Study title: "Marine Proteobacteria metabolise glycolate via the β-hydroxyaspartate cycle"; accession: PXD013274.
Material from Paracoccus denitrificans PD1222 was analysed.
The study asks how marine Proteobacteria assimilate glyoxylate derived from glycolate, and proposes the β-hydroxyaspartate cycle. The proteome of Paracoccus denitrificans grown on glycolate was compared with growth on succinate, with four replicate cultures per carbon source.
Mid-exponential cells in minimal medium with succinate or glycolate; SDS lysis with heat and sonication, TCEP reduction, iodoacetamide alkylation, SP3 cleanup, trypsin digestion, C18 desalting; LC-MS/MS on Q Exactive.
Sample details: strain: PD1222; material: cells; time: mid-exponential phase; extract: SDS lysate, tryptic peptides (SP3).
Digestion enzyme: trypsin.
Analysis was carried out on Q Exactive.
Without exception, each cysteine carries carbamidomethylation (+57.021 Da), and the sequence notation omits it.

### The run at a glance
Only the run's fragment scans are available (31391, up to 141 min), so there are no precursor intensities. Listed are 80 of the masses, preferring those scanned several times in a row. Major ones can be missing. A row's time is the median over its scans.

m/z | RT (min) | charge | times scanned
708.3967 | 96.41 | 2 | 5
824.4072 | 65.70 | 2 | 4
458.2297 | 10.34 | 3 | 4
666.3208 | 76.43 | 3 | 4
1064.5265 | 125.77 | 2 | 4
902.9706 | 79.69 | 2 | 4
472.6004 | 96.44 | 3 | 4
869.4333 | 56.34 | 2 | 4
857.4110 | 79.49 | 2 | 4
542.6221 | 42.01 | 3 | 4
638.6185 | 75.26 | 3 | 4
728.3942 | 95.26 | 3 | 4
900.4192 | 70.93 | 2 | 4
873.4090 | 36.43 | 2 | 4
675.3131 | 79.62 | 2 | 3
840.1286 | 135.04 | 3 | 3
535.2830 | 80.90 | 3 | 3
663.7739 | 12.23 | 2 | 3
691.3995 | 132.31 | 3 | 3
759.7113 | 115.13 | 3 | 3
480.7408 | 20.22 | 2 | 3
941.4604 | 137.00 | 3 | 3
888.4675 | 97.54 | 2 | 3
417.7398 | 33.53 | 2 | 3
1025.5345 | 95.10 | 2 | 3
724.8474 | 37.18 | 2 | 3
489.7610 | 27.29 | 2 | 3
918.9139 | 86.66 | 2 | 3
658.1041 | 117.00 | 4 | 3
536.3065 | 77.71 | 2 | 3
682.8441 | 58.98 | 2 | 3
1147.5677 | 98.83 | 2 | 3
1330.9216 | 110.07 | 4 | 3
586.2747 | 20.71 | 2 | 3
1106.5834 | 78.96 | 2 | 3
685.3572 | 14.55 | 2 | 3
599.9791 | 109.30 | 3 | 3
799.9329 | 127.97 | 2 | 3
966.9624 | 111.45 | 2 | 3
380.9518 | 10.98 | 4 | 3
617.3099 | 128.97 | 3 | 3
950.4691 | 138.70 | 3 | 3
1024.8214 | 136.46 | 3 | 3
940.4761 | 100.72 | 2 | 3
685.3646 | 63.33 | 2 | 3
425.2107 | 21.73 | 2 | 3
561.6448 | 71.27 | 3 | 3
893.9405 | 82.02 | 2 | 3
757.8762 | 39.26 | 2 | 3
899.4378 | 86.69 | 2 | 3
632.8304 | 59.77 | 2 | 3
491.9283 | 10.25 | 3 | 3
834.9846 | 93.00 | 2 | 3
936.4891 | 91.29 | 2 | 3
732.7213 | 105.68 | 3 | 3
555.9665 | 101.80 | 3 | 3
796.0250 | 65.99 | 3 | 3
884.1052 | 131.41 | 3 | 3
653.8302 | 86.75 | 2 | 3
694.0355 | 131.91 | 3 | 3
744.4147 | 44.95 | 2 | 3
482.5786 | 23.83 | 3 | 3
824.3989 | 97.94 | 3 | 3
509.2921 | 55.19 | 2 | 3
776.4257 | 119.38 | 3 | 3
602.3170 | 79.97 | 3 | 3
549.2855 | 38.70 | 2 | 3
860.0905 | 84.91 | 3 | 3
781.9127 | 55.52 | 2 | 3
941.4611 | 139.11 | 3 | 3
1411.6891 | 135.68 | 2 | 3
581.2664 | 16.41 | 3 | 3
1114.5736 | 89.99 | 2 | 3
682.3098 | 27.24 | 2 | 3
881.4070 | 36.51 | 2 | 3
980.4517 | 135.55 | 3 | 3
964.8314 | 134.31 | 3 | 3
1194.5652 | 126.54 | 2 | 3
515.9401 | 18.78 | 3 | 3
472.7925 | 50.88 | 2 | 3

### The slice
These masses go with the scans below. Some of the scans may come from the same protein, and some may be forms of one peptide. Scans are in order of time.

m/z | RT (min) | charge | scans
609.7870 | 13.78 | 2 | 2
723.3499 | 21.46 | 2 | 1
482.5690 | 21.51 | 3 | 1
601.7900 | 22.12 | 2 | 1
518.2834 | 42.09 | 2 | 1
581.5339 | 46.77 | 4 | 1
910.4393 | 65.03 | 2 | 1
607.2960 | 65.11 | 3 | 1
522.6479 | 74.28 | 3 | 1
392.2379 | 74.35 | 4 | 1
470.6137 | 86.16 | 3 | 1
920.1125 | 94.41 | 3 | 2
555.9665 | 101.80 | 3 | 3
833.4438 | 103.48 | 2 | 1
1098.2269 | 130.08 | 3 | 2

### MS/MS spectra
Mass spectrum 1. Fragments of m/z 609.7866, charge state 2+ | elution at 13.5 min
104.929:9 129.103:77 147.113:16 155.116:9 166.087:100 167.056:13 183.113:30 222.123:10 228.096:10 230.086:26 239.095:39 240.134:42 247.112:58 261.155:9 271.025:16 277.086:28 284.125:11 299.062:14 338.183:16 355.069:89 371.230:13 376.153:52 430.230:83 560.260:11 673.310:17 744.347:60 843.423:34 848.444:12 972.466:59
Possible sequences:
- VM[+15.9949]EVANEPGEK, 99%
Marked peaks:
ion	m/z
y1	147.113
y4	430.230
y6	673.310
y7	744.347
y8	843.423
y9	972.466
y10^2+	560.260
b2	247.112
b3	376.153
y1-H2O	129.103
b2-CH4SO	183.113
int M[+15.9949]E	277.086
int EPG	284.125

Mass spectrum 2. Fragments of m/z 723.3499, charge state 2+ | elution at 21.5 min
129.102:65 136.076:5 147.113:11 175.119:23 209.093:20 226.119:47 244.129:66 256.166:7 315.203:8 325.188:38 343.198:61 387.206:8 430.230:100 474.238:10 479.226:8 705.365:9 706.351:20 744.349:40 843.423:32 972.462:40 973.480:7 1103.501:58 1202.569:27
Against scan 1, the neutral mass is about 227.13 Da heavier. Recurring here: scan 1's y1, y4, y7, y8 and y9. Shifted by that mass: scan 1's b2 to 474.238 (b4 here).
Possible sequences:
- DKVMEVANEPGEK, 99%
Marked peaks:
ion	m/z
y1	147.113
y4	430.230
y7	744.349
y8	843.423
y9	972.462
y10	1103.501
y11	1202.569
b2	244.129
b3	343.198
b4	474.238
y1-H2O	129.102
b2-H2O	226.119
b3-H2O	325.188
a3	315.203

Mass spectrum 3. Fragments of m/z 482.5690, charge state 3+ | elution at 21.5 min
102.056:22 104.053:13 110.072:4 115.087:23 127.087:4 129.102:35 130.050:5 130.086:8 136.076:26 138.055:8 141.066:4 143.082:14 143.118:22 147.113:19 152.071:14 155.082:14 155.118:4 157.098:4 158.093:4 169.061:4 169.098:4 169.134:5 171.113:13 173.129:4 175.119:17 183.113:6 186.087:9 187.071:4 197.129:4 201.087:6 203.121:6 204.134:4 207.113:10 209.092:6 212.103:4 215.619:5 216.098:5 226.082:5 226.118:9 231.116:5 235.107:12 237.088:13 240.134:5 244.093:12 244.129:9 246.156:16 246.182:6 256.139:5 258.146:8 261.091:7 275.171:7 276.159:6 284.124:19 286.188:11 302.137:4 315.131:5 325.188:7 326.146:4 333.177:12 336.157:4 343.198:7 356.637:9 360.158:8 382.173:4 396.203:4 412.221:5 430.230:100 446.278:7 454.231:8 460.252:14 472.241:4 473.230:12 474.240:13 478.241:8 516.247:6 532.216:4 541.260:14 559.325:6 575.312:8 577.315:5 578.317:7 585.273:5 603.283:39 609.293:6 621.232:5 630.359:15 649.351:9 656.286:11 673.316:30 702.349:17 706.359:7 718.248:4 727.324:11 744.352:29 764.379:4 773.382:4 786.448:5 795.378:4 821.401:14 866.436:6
The same neutral mass as scan 2, in a different charge state and at about the same time. Recurring here: scan 2's b2, b3, b4, y1, y4 and y7.
Possible sequences:
- DKVMEVANEPGEK, 99%
Marked peaks:
ion	m/z
y1	147.113
y2	276.159
y3	333.177
y4	430.230
y4^2+	215.619
y6	673.316
y7	744.352
b2	244.129
b3	343.198
b4	474.240
b5	603.283
b6	702.349
b7	773.382
y1-H2O	129.102
y1-NH3	130.086
y2-H2O	258.146
y4-H2O	412.221
y5-H2O	541.260
y6-NH3	656.286
y7-NH3	727.324
b2-H2O	226.118
b3-H2O	325.188
b5-H2O	585.273
int EPG	284.124
int ANE	315.131
int VME	360.158
imm. E	102.056
imm. M	104.053

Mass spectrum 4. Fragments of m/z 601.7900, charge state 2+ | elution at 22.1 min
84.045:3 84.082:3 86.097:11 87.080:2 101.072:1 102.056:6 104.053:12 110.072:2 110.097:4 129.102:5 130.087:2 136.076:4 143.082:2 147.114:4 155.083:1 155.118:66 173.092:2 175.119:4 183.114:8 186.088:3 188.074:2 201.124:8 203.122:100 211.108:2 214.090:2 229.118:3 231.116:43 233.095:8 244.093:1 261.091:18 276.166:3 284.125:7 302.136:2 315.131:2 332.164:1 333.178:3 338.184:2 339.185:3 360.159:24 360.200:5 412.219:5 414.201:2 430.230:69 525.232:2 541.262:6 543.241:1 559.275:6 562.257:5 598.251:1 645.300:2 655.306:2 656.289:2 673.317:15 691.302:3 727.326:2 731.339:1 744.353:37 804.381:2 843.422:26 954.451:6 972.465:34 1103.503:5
Compared with scan 1, the neutral mass is about 15.99 Da lighter. Shared peaks include scan 1's y1, y4, y6, y7, y8 and y9. Shifted by that mass: scan 1's b2 to 231.116, b3 to 360.159.
Possible sequences:
- VMEVANEPGEK, 99%
Marked peaks:
ion	m/z
y1	147.114
y3	333.178
y4	430.230
y5	559.275
y6	673.317
y7	744.353
y8	843.422
y9	972.465
y10	1103.503
b2	231.116
b3	360.159
y1-H2O	129.102
y1-NH3	130.087
y4-H2O	412.219
y5-H2O	541.262
y6-H2O	655.306
y6-NH3	656.289
y7-NH3	727.326
y9-H2O	954.451
a2	203.122
a3	332.164
int PG	155.083
int AN	186.088
int EV-CO	201.124
int EV-H2O	211.108
int EV	229.118
int ME-CO	233.095
int NE	244.093
int ME	261.091
int EPG	284.125
int ANE	315.131
int EVAN	414.201
imm. E-H2O	84.045
imm. K-NH3	84.082
imm. E	102.056
imm. M	104.053

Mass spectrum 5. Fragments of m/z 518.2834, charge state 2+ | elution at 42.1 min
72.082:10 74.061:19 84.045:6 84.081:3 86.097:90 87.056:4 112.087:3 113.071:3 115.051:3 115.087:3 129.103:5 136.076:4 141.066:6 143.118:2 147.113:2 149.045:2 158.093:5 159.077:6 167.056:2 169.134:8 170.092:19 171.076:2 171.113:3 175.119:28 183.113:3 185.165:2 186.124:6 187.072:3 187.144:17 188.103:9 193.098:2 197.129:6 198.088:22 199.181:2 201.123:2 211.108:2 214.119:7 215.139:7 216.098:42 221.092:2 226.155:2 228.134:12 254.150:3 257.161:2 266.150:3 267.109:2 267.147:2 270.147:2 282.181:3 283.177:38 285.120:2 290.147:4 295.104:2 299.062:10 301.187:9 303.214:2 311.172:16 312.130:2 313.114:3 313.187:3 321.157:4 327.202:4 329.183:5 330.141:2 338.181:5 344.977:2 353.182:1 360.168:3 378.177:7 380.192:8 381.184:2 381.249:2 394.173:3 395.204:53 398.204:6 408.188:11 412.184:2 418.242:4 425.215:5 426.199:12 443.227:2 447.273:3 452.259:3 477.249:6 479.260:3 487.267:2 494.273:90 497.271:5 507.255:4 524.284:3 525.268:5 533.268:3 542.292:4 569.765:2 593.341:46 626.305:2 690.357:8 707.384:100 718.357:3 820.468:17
Possible sequences:
- GGTLNVVGYR, 99%
Marked peaks:
ion	m/z
y1	175.119
y2	338.181
y3	395.204
y4	494.273
y5	593.341
y6	707.384
y7	820.468
b2	115.051
b3	216.098
b4	329.183
b5	443.227
b6	542.292
y1-NH3	158.093
y2-NH3	321.157
y3-NH3	378.177
y4-NH3	477.249
y6-NH3	690.357
y8-H2O^2+	452.259
b3-H2O	198.088
b4-H2O	311.172
b5-H2O	425.215
b5-NH3	426.199
b6-H2O	524.284
b6-NH3	525.268
a2	87.056
a3	188.103
a4	301.187
int GT-H2O	141.066
int GT	159.077
int NV-CO	186.124
int TL-CO	187.144
int GY-CO	193.098
int TL-H2O	197.129
int NV	214.119
int TL	215.139
int GY	221.092
int LN	228.134
int NVV	313.187
int LNV	327.202
imm. V	72.082
imm. T	74.061
imm. L/I	86.097
imm. R-NH3	112.087
imm. Y	136.076

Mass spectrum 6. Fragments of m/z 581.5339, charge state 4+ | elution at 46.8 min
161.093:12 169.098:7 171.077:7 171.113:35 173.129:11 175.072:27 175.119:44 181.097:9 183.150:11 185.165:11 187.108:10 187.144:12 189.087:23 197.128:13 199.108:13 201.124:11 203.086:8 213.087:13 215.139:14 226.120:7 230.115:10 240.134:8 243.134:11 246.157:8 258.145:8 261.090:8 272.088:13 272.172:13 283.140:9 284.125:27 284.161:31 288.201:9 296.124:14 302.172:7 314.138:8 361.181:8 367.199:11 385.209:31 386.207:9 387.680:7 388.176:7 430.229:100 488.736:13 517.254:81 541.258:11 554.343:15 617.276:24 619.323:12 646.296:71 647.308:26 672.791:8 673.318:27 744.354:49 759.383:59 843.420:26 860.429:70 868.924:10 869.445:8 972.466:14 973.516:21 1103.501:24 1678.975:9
Compared with scan 2, this peptide measures about 877.42 Da heavier. Recurring here: scan 2's y4, y7, y8, y9 and y10.
Possible sequences:
- SSDPTVYKDKVMEVANEPGEK, 90%
Marked peaks:
ion	m/z
y4	430.229
y6	673.318
y7	744.354
y8	843.420
y9	972.466
y10	1103.501
y15^2+	868.924
b2	175.072
y2-H2O	258.145
y5-H2O	541.258
b3-H2O	272.088
b8-H2O	860.429
int EPG	284.125
Looks chimeric with: TSLTIEPMNR [z=2] - y1 175.119, b2 189.087, b3 302.172, y4 517.254, y5 646.296, y6 759.383, y8 973.516

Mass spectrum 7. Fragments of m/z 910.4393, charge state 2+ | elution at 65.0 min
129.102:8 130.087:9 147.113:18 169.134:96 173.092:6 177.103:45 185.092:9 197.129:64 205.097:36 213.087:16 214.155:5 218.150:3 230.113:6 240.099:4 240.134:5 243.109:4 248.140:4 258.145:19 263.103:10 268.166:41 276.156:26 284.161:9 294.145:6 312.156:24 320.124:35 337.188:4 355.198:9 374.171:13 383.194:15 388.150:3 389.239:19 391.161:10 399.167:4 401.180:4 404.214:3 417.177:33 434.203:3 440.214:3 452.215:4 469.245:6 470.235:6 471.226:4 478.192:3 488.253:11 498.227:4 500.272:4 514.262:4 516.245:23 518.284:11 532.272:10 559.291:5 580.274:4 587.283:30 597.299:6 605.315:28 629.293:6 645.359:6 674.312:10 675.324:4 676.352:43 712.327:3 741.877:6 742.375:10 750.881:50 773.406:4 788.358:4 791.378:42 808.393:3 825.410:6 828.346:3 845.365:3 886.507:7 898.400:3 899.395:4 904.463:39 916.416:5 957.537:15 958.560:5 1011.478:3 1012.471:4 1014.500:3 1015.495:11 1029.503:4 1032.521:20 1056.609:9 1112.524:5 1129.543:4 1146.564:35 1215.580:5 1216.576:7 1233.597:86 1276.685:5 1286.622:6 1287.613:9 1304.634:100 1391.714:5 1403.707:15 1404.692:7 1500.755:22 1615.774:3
Possible sequences:
- GFDPVASNQLDASEIEK, 99%
Marked peaks:
ion	m/z
y1	147.113
y2	276.156
y3	389.239
y4	518.284
y5	605.315
y6	676.352
y7	791.378
y8	904.463
y9	1032.521
y10	1146.564
y11	1233.597
y12	1304.634
y13	1403.707
y14	1500.755
y14^2+	750.881
y15	1615.774
y15^2+	808.393
b2	205.097
b3	320.124
b4	417.177
b5	516.245
b6	587.283
b7	674.312
b8	788.358
b9	916.416
b10	1029.503
y1-H2O	129.102
y1-NH3	130.087
y2-H2O	258.145
y4-H2O	500.272
y9-NH3	1015.495
y10-NH3	1129.543
y11-NH3	1216.576
y12-H2O	1286.622
y12-NH3	1287.613
y14-H2O^2+	741.877
y14-NH3^2+	742.375
b4-H2O	399.167
b9-H2O	898.400
b9-NH3	899.395
b10-NH3	1012.471
a2	177.103
a5	488.253
a6	559.291
int PV-CO	169.134
int DP-CO	185.092
int PV	197.129
int DP	213.087
int NQ	243.109
int FD	263.103
int PVA	268.166
int DPV	312.156
int PVAS	355.198
int DPVA	383.194
int ASNQ	401.180
int PVASNQ	597.299
Looks chimeric with: TAEQDGYVALQLGAGEAK [z=2] - b2 173.092, y2 218.150, y4 404.214, y6 532.272, y7 645.359, y10 957.537, y11 1056.609, y13 1276.685, y14 1391.714

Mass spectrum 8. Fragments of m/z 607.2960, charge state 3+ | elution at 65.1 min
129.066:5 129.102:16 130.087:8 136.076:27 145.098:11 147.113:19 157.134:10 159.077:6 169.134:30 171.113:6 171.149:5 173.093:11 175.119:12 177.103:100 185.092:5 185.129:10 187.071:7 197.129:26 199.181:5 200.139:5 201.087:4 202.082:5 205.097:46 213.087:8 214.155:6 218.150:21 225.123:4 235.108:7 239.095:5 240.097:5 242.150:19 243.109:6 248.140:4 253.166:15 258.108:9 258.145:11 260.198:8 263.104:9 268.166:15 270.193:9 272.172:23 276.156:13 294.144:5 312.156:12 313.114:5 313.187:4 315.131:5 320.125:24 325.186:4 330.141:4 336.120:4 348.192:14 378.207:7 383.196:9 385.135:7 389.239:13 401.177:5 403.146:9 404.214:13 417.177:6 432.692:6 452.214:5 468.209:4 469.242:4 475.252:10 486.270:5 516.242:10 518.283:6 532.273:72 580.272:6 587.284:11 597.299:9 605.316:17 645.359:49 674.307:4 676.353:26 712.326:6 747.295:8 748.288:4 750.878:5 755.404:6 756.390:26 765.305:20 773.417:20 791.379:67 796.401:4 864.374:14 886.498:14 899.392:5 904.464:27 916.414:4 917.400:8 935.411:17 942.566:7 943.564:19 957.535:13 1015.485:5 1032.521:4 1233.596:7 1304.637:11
Same neutral mass as scan 7, in a different charge state and at about the same time. Shared peaks include that scan's y5, y6, y7, y8, y9, y11, y12 and y14^2+.
Possible sequences:
- GFDPVASNQLDASEIEK, 99%
Marked peaks:
ion	m/z
y1	147.113
y2	276.156
y3	389.239
y4	518.283
y5	605.316
y6	676.353
y7	791.379
y8	904.464
y9	1032.521
y11	1233.596
y12	1304.637
y14^2+	750.878
b2	205.097
b3	320.125
b4	417.177
b5	516.242
b6	587.284
b9	916.414
y1-H2O	129.102
y1-NH3	130.087
y2-H2O	258.145
y9-NH3	1015.485
b9-NH3	899.392
a2	177.103
int PVA	268.166
int DPV	312.156
int SNQ	330.141
int ASNQ	401.177
int DASE	403.146
int PVASN	469.242
int PVASNQ	597.299
Looks chimeric with: TAEQDGYVALQLGAGEAK [z=3] - b2 173.093, y2 218.150, y4 404.214, y5 475.252, y6 532.273, y7 645.359, b7 765.305, y8 773.417, b8 864.374, y9 886.498, b9 935.411, y10 957.535

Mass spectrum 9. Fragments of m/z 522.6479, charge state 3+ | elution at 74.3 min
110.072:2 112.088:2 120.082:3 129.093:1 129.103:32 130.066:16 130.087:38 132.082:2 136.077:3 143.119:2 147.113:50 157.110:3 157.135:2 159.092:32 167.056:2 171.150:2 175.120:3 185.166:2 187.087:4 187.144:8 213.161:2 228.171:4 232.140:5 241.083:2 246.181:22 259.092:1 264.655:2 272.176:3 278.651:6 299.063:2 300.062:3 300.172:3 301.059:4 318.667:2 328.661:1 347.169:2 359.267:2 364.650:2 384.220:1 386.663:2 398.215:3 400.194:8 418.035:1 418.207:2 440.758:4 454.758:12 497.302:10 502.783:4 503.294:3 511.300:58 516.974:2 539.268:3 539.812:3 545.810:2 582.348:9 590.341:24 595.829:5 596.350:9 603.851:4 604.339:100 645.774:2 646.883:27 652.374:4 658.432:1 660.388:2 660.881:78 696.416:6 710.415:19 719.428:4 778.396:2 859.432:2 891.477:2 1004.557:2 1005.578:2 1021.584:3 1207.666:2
Possible sequences:
- RQDRPAAILWLVK, 99%
Marked peaks:
ion	m/z
y1	147.113
y2	246.181
y3	359.267
y5	658.432
b3	400.194
b4^2+	278.651
b7^2+	398.215
b8^2+	454.758
b9	1021.584
b9^2+	511.300
b10	1207.666
b10^2+	604.339
b11^2+	660.881
b12^2+	710.415
y1-H2O	129.103
y1-NH3	130.087
y2-H2O	228.171
y12-H2O^2+	696.416
b4-NH3	539.268
b5-NH3^2+	318.667
b7-NH3	778.396
b8-NH3	891.477
b9-NH3	1004.557
b9-NH3^2+	502.783
b10-NH3^2+	595.829
b11-NH3^2+	652.374
p-NH3^3+	516.974
int LV-CO	185.166
int LV	213.161
int LW-CO	272.176
int LW	300.172
imm. R-NH3	112.088
imm. W	159.092

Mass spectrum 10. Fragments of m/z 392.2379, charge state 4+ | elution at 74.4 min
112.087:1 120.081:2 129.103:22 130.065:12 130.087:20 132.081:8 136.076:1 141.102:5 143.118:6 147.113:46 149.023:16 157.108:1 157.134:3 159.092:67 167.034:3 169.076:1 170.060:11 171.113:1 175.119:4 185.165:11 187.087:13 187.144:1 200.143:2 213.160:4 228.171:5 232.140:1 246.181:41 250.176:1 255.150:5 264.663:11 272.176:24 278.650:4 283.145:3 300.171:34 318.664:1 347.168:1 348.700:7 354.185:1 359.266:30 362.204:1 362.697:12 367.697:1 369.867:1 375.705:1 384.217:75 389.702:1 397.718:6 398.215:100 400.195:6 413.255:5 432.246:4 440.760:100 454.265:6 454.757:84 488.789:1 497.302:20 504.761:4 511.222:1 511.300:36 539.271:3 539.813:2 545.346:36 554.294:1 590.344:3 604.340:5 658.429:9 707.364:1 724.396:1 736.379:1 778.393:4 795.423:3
The same neutral mass as scan 9, in a different charge state and at about the same time. Shared peaks include scan 9's b7^2+, b8^2+, b9^2+, b10^2+, y1, y2, y3 and y5.
Possible sequences:
- RQDRPAAILWLVK, 99%
Marked peaks:
ion	m/z
y1	147.113
y2	246.181
y3	359.266
y4	545.346
y5	658.429
b3	400.195
b4^2+	278.650
b6^2+	362.697
b7	795.423
b7^2+	398.215
b8^2+	454.757
b9^2+	511.300
b10^2+	604.340
y1-H2O	129.103
y1-NH3	130.087
y2-H2O	228.171
y4-NH3^2+	264.663
b4-NH3	539.271
b5-NH3^2+	318.664
b6-NH3	707.364
b6-NH3^2+	354.185
b7-NH3	778.393
b7-NH3^2+	389.702
int LV-CO	185.165
int LV	213.160
int LW-CO	272.176
int LW	300.171
int ILW	413.255
imm. R-NH3	112.087
imm. W	159.092

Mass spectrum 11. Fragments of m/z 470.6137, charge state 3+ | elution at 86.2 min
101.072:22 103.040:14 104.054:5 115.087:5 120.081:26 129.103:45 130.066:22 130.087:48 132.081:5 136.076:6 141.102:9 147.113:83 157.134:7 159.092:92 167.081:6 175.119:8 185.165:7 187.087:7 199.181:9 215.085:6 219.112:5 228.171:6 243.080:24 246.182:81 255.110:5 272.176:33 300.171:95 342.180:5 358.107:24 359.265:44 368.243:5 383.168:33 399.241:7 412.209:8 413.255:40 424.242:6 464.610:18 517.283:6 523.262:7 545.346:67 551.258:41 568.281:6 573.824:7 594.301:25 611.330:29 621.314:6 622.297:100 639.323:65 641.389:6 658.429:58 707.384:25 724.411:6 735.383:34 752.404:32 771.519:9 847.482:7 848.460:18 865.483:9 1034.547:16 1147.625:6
Against scan 9, the neutral mass is about 156.10 Da lighter. Recurring here: that scan's y1, y2, y3 and y5. Shifted by that mass: scan 9's b9 to 865.483 (b8 here).
Possible sequences:
- QDRPAAILWLVK, 99%
Marked peaks:
ion	m/z
y1	147.113
y2	246.182
y3	359.265
y4	545.346
y5	658.429
y6	771.519
y11^2+	641.389
b5	568.281
b6	639.323
b7	752.404
b8	865.483
y1-H2O	129.103
y1-NH3	130.087
y2-H2O	228.171
b3-NH3	383.168
b5-NH3	551.258
b6-H2O	621.314
b6-NH3	622.297
b7-NH3	735.383
b8-H2O	847.482
b8-NH3	848.460
b8-H2O^2+	424.242
b9-NH3	1034.547
b9-H2O^2+	517.283
b10-NH3	1147.625
b10-H2O^2+	573.824
a1	101.072
a6	611.330
a7	724.411
p-H2O^3+	464.610
int LW-CO	272.176
int LW	300.171
int WLV	399.241
int ILW	413.255
imm. W	159.092

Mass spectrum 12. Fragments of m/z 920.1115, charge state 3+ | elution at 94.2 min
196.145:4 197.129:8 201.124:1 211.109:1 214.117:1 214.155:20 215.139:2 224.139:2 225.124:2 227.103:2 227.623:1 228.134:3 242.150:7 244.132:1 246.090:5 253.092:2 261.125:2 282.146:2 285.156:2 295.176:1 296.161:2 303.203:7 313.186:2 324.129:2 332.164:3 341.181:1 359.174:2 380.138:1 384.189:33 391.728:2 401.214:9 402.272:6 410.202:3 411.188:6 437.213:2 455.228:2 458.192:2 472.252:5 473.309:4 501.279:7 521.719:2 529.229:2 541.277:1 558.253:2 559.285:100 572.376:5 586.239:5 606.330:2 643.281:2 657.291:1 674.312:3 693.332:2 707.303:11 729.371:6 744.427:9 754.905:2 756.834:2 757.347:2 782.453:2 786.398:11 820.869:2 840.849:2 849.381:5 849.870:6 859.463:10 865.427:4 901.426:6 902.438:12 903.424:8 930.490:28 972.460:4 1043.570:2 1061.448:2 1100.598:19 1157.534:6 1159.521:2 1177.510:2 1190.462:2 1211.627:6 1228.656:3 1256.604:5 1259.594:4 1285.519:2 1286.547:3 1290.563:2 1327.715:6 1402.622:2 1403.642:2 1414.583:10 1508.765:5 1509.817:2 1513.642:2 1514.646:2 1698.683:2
Possible sequences:
- QIADFCGMHELEVQGIADGDVAVGVK, 99%
Marked peaks:
ion	m/z
y3	303.203
y4	402.272
y5	473.309
y6	572.376
y8	744.427
y10	930.490
y11	1043.570
y12	1100.598
y13	1228.656
y14	1327.715
b2	242.150
b3	313.186
y13-NH3	1211.627
b2-H2O	224.139
b2-NH3	225.124
b3-H2O	295.176
b3-NH3	296.161
b4-H2O	410.202
b4-NH3	411.188
b5-NH3	558.253
b9-H2O^2+	521.719
b10-H2O^2+	586.239
b12-NH3	1414.583
b12-H2O^2+	707.303
b13-NH3	1513.642
b13-H2O^2+	756.834
b14-H2O^2+	820.869
b15-H2O^2+	849.381
b15-NH3^2+	849.870
a2	214.155
int AVG	228.134
int VQG	285.156
b13-NH3 isotope	1514.646
Looks chimeric with: NM[+15.9949]ITGAAQMDGAILVVNAADGPMPQTR [z=3] - y4 501.279, y6 729.371, y7 786.398, y8 901.426, y9 972.460, y11 1157.534, y12 1256.604

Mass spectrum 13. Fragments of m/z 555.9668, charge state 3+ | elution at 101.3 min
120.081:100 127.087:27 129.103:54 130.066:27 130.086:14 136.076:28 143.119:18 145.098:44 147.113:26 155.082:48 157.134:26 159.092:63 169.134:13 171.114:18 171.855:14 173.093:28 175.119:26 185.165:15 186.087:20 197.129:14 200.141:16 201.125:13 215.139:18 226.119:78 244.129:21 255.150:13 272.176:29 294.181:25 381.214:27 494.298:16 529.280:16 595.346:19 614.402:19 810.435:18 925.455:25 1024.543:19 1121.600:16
Possible sequences:
- ATAVWLVDNTTLSFK, 99%
Marked peaks:
ion	m/z
y1	147.113
y2	294.181
y3	381.214
y4	494.298
y5	595.346
y7	810.435
y8	925.455
y9	1024.543
b2	173.093
b3	244.129
b5	529.280
y1-H2O	129.103
y1-NH3	130.086
b2-H2O	155.082
b3-H2O	226.119
a2	145.098
int AV-CO	143.119
int AV	171.114
int TL-H2O	197.129
int LS	201.125
int TL	215.139
imm. F	120.081
imm. W	159.092

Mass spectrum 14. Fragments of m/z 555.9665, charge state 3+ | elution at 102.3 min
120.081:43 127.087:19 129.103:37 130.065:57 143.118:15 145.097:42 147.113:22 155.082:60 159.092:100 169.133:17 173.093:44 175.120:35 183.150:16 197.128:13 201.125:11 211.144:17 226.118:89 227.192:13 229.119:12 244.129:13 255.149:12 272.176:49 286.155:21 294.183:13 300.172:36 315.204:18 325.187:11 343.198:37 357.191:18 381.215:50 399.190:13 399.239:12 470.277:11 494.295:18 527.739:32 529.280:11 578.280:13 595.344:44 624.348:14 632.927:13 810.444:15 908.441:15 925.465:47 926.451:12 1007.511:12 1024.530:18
Same precursor as scan 13. The peaks in common include that scan's y1, y2, y3, y4, y5, y7, y8 and y9.
Possible sequences:
- ATAVWLVDNTTLSFK, 99%
Marked peaks:
ion	m/z
y1	147.113
y2	294.183
y3	381.215
y4	494.295
y5	595.344
y7	810.444
y8	925.465
y9	1024.530
b2	173.093
b3	244.129
b4	343.198
b5	529.280
y1-H2O	129.103
y8-NH3	908.441
y9-NH3	1007.511
b2-H2O	155.082
b3-H2O	226.118
b4-H2O	325.187
b6-H2O	624.348
a2	145.097
a4	315.204
int LS	201.125
int WL-CO	272.176
int VW	286.155
int WL	300.172
int AVW	357.191
int VWL	399.239
int AVWL	470.277
imm. F	120.081
imm. W	159.092

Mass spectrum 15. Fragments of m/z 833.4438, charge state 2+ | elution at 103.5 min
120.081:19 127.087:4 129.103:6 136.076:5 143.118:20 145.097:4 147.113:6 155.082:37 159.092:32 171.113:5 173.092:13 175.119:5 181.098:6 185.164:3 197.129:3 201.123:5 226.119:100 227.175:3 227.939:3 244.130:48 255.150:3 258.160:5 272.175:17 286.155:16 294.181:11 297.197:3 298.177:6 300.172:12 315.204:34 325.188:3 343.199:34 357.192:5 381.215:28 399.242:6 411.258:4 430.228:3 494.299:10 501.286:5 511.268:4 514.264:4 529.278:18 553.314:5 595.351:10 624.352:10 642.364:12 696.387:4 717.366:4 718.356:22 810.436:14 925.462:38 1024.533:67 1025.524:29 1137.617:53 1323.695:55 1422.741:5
Same neutral mass as scan 14, at another charge. The peaks in common include scan 14's y1, y2, y3, y4, y5, y7, y8 and y9.
Possible sequences:
- ATAVWLVDNTTLSFK, 99%
Marked peaks:
ion	m/z
y1	147.113
y2	294.181
y3	381.215
y4	494.299
y5	595.351
y6	696.387
y7	810.436
y8	925.462
y9	1024.533
y10	1137.617
y11	1323.695
b2	173.092
b3	244.130
b4	343.199
b5	529.278
b6	642.364
y1-H2O	129.103
b2-H2O	155.082
b3-H2O	226.119
b4-H2O	325.188
b5-H2O	511.268
b6-H2O	624.352
a2	145.097
a4	315.204
a5	501.286
int AV-CO	143.118
int AV	171.113
int LS	201.123
int VW-CO	258.160
int WL-CO	272.175
int VW	286.155
int WL	300.172
int AVW	357.192
int VWL	399.242
int NTTL	430.228
int WLVD	514.264
imm. F	120.081
imm. W	159.092

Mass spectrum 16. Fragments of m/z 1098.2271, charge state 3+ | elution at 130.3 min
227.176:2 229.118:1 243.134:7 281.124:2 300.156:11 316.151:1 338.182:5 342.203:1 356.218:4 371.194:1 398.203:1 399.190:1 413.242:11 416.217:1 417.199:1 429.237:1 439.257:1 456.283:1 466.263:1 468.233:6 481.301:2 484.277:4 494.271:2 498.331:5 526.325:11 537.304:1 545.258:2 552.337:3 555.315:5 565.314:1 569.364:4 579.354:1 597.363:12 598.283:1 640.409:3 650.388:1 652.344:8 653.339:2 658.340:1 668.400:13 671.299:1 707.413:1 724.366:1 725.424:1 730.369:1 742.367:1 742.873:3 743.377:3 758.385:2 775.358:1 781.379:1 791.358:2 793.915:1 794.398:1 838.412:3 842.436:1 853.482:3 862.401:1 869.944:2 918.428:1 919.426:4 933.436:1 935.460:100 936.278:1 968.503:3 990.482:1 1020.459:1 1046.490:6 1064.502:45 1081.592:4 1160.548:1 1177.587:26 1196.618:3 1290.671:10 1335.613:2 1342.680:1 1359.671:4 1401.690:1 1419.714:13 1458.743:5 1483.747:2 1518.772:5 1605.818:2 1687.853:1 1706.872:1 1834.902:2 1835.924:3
Possible sequences:
- GLELLAAGQDIDYVGATSVELIEPGESAGVYR, 99%
Marked peaks:
ion	m/z
y2	338.182
y4	494.271
y5	565.314
y6	652.344
y7	781.379
y8	838.412
y9	935.460
y9^2+	468.233
y10	1064.502
y11	1177.587
y12	1290.671
y13	1419.714
y14	1518.772
y15	1605.818
y16	1706.872
y18	1834.902
b3	300.156
b4	413.242
b5	526.325
b6	597.363
b7	668.400
b8	725.424
b9	853.482
b10	968.503
b11	1081.592
b12	1196.618
b13	1359.671
b14	1458.743
b17	1687.853
y9-NH3	918.428
y10-H2O	1046.490
y11-NH3	1160.548
y13-H2O	1401.690
y15-H2O^2+	794.398
b6-H2O	579.354
b7-H2O	650.388
b8-H2O	707.413
a5	498.331
a6	569.364
a7	640.409
int LL	227.176
int DI	229.118
int LE	243.134
int SVE	316.151
int VEL	342.203
int LEL	356.218
int TSVE	417.199
int SVEL	429.237

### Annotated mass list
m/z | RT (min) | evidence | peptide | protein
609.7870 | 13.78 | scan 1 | VM[+15.9949]EVANEPGEK | Amino acid/amide ABC transporter substrate-binding protein, HAAT family (A1B904)
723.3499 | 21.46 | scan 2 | DKVMEVANEPGEK | Amino acid/amide ABC transporter substrate-binding protein, HAAT family (A1B904)
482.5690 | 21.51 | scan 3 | DKVMEVANEPGEK | Amino acid/amide ABC transporter substrate-binding protein, HAAT family (A1B904)
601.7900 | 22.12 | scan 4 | VMEVANEPGEK | Amino acid/amide ABC transporter substrate-binding protein, HAAT family (A1B904)
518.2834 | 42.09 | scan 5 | GGTLNVVGYR | Amino acid/amide ABC transporter substrate-binding protein, HAAT family (A1B904)
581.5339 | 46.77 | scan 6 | SSDPTVYKDKVMEVANEPGEK | Amino acid/amide ABC transporter substrate-binding protein, HAAT family (A1B904)
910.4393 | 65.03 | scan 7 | GFDPVASNQLDASEIEK | DUF1013 domain-containing protein (A1B4A6)
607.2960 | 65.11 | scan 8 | GFDPVASNQLDASEIEK | DUF1013 domain-containing protein (A1B4A6)
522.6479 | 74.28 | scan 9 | RQDRPAAILWLVK | DUF1013 domain-containing protein (A1B4A6)
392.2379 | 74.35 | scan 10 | RQDRPAAILWLVK | DUF1013 domain-containing protein (A1B4A6)
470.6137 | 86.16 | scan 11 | QDRPAAILWLVK | DUF1013 domain-containing protein (A1B4A6)
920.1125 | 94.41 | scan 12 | QIADFCGMHELEVQGIADGDVAVGVK | DUF1013 domain-containing protein (A1B4A6)
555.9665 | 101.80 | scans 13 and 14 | ATAVWLVDNTTLSFK | DUF1013 domain-containing protein (A1B4A6)
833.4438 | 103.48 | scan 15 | ATAVWLVDNTTLSFK | DUF1013 domain-containing protein (A1B4A6)
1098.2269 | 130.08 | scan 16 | GLELLAAGQDIDYVGATSVELIEPGESAGVYR | Amino acid/amide ABC transporter substrate-binding protein, HAAT family (A1B904)

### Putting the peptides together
- Scans 1, 2, 3, 4, 5, 6 and 16: 5 peptides of Amino acid/amide ABC transporter substrate-binding protein, HAAT family (Pden_3932, A1B904). These scans cover residues 319-339, 348-379 and 385-394 of its 394 residues.
- Scans 7, 8, 9, 10, 11, 12, 13, 14 and 15: 5 peptides of DUF1013 domain-containing protein (Pden_2258, A1B4A6). These scans cover residues 9-66 and 100-112 of its 248 residues.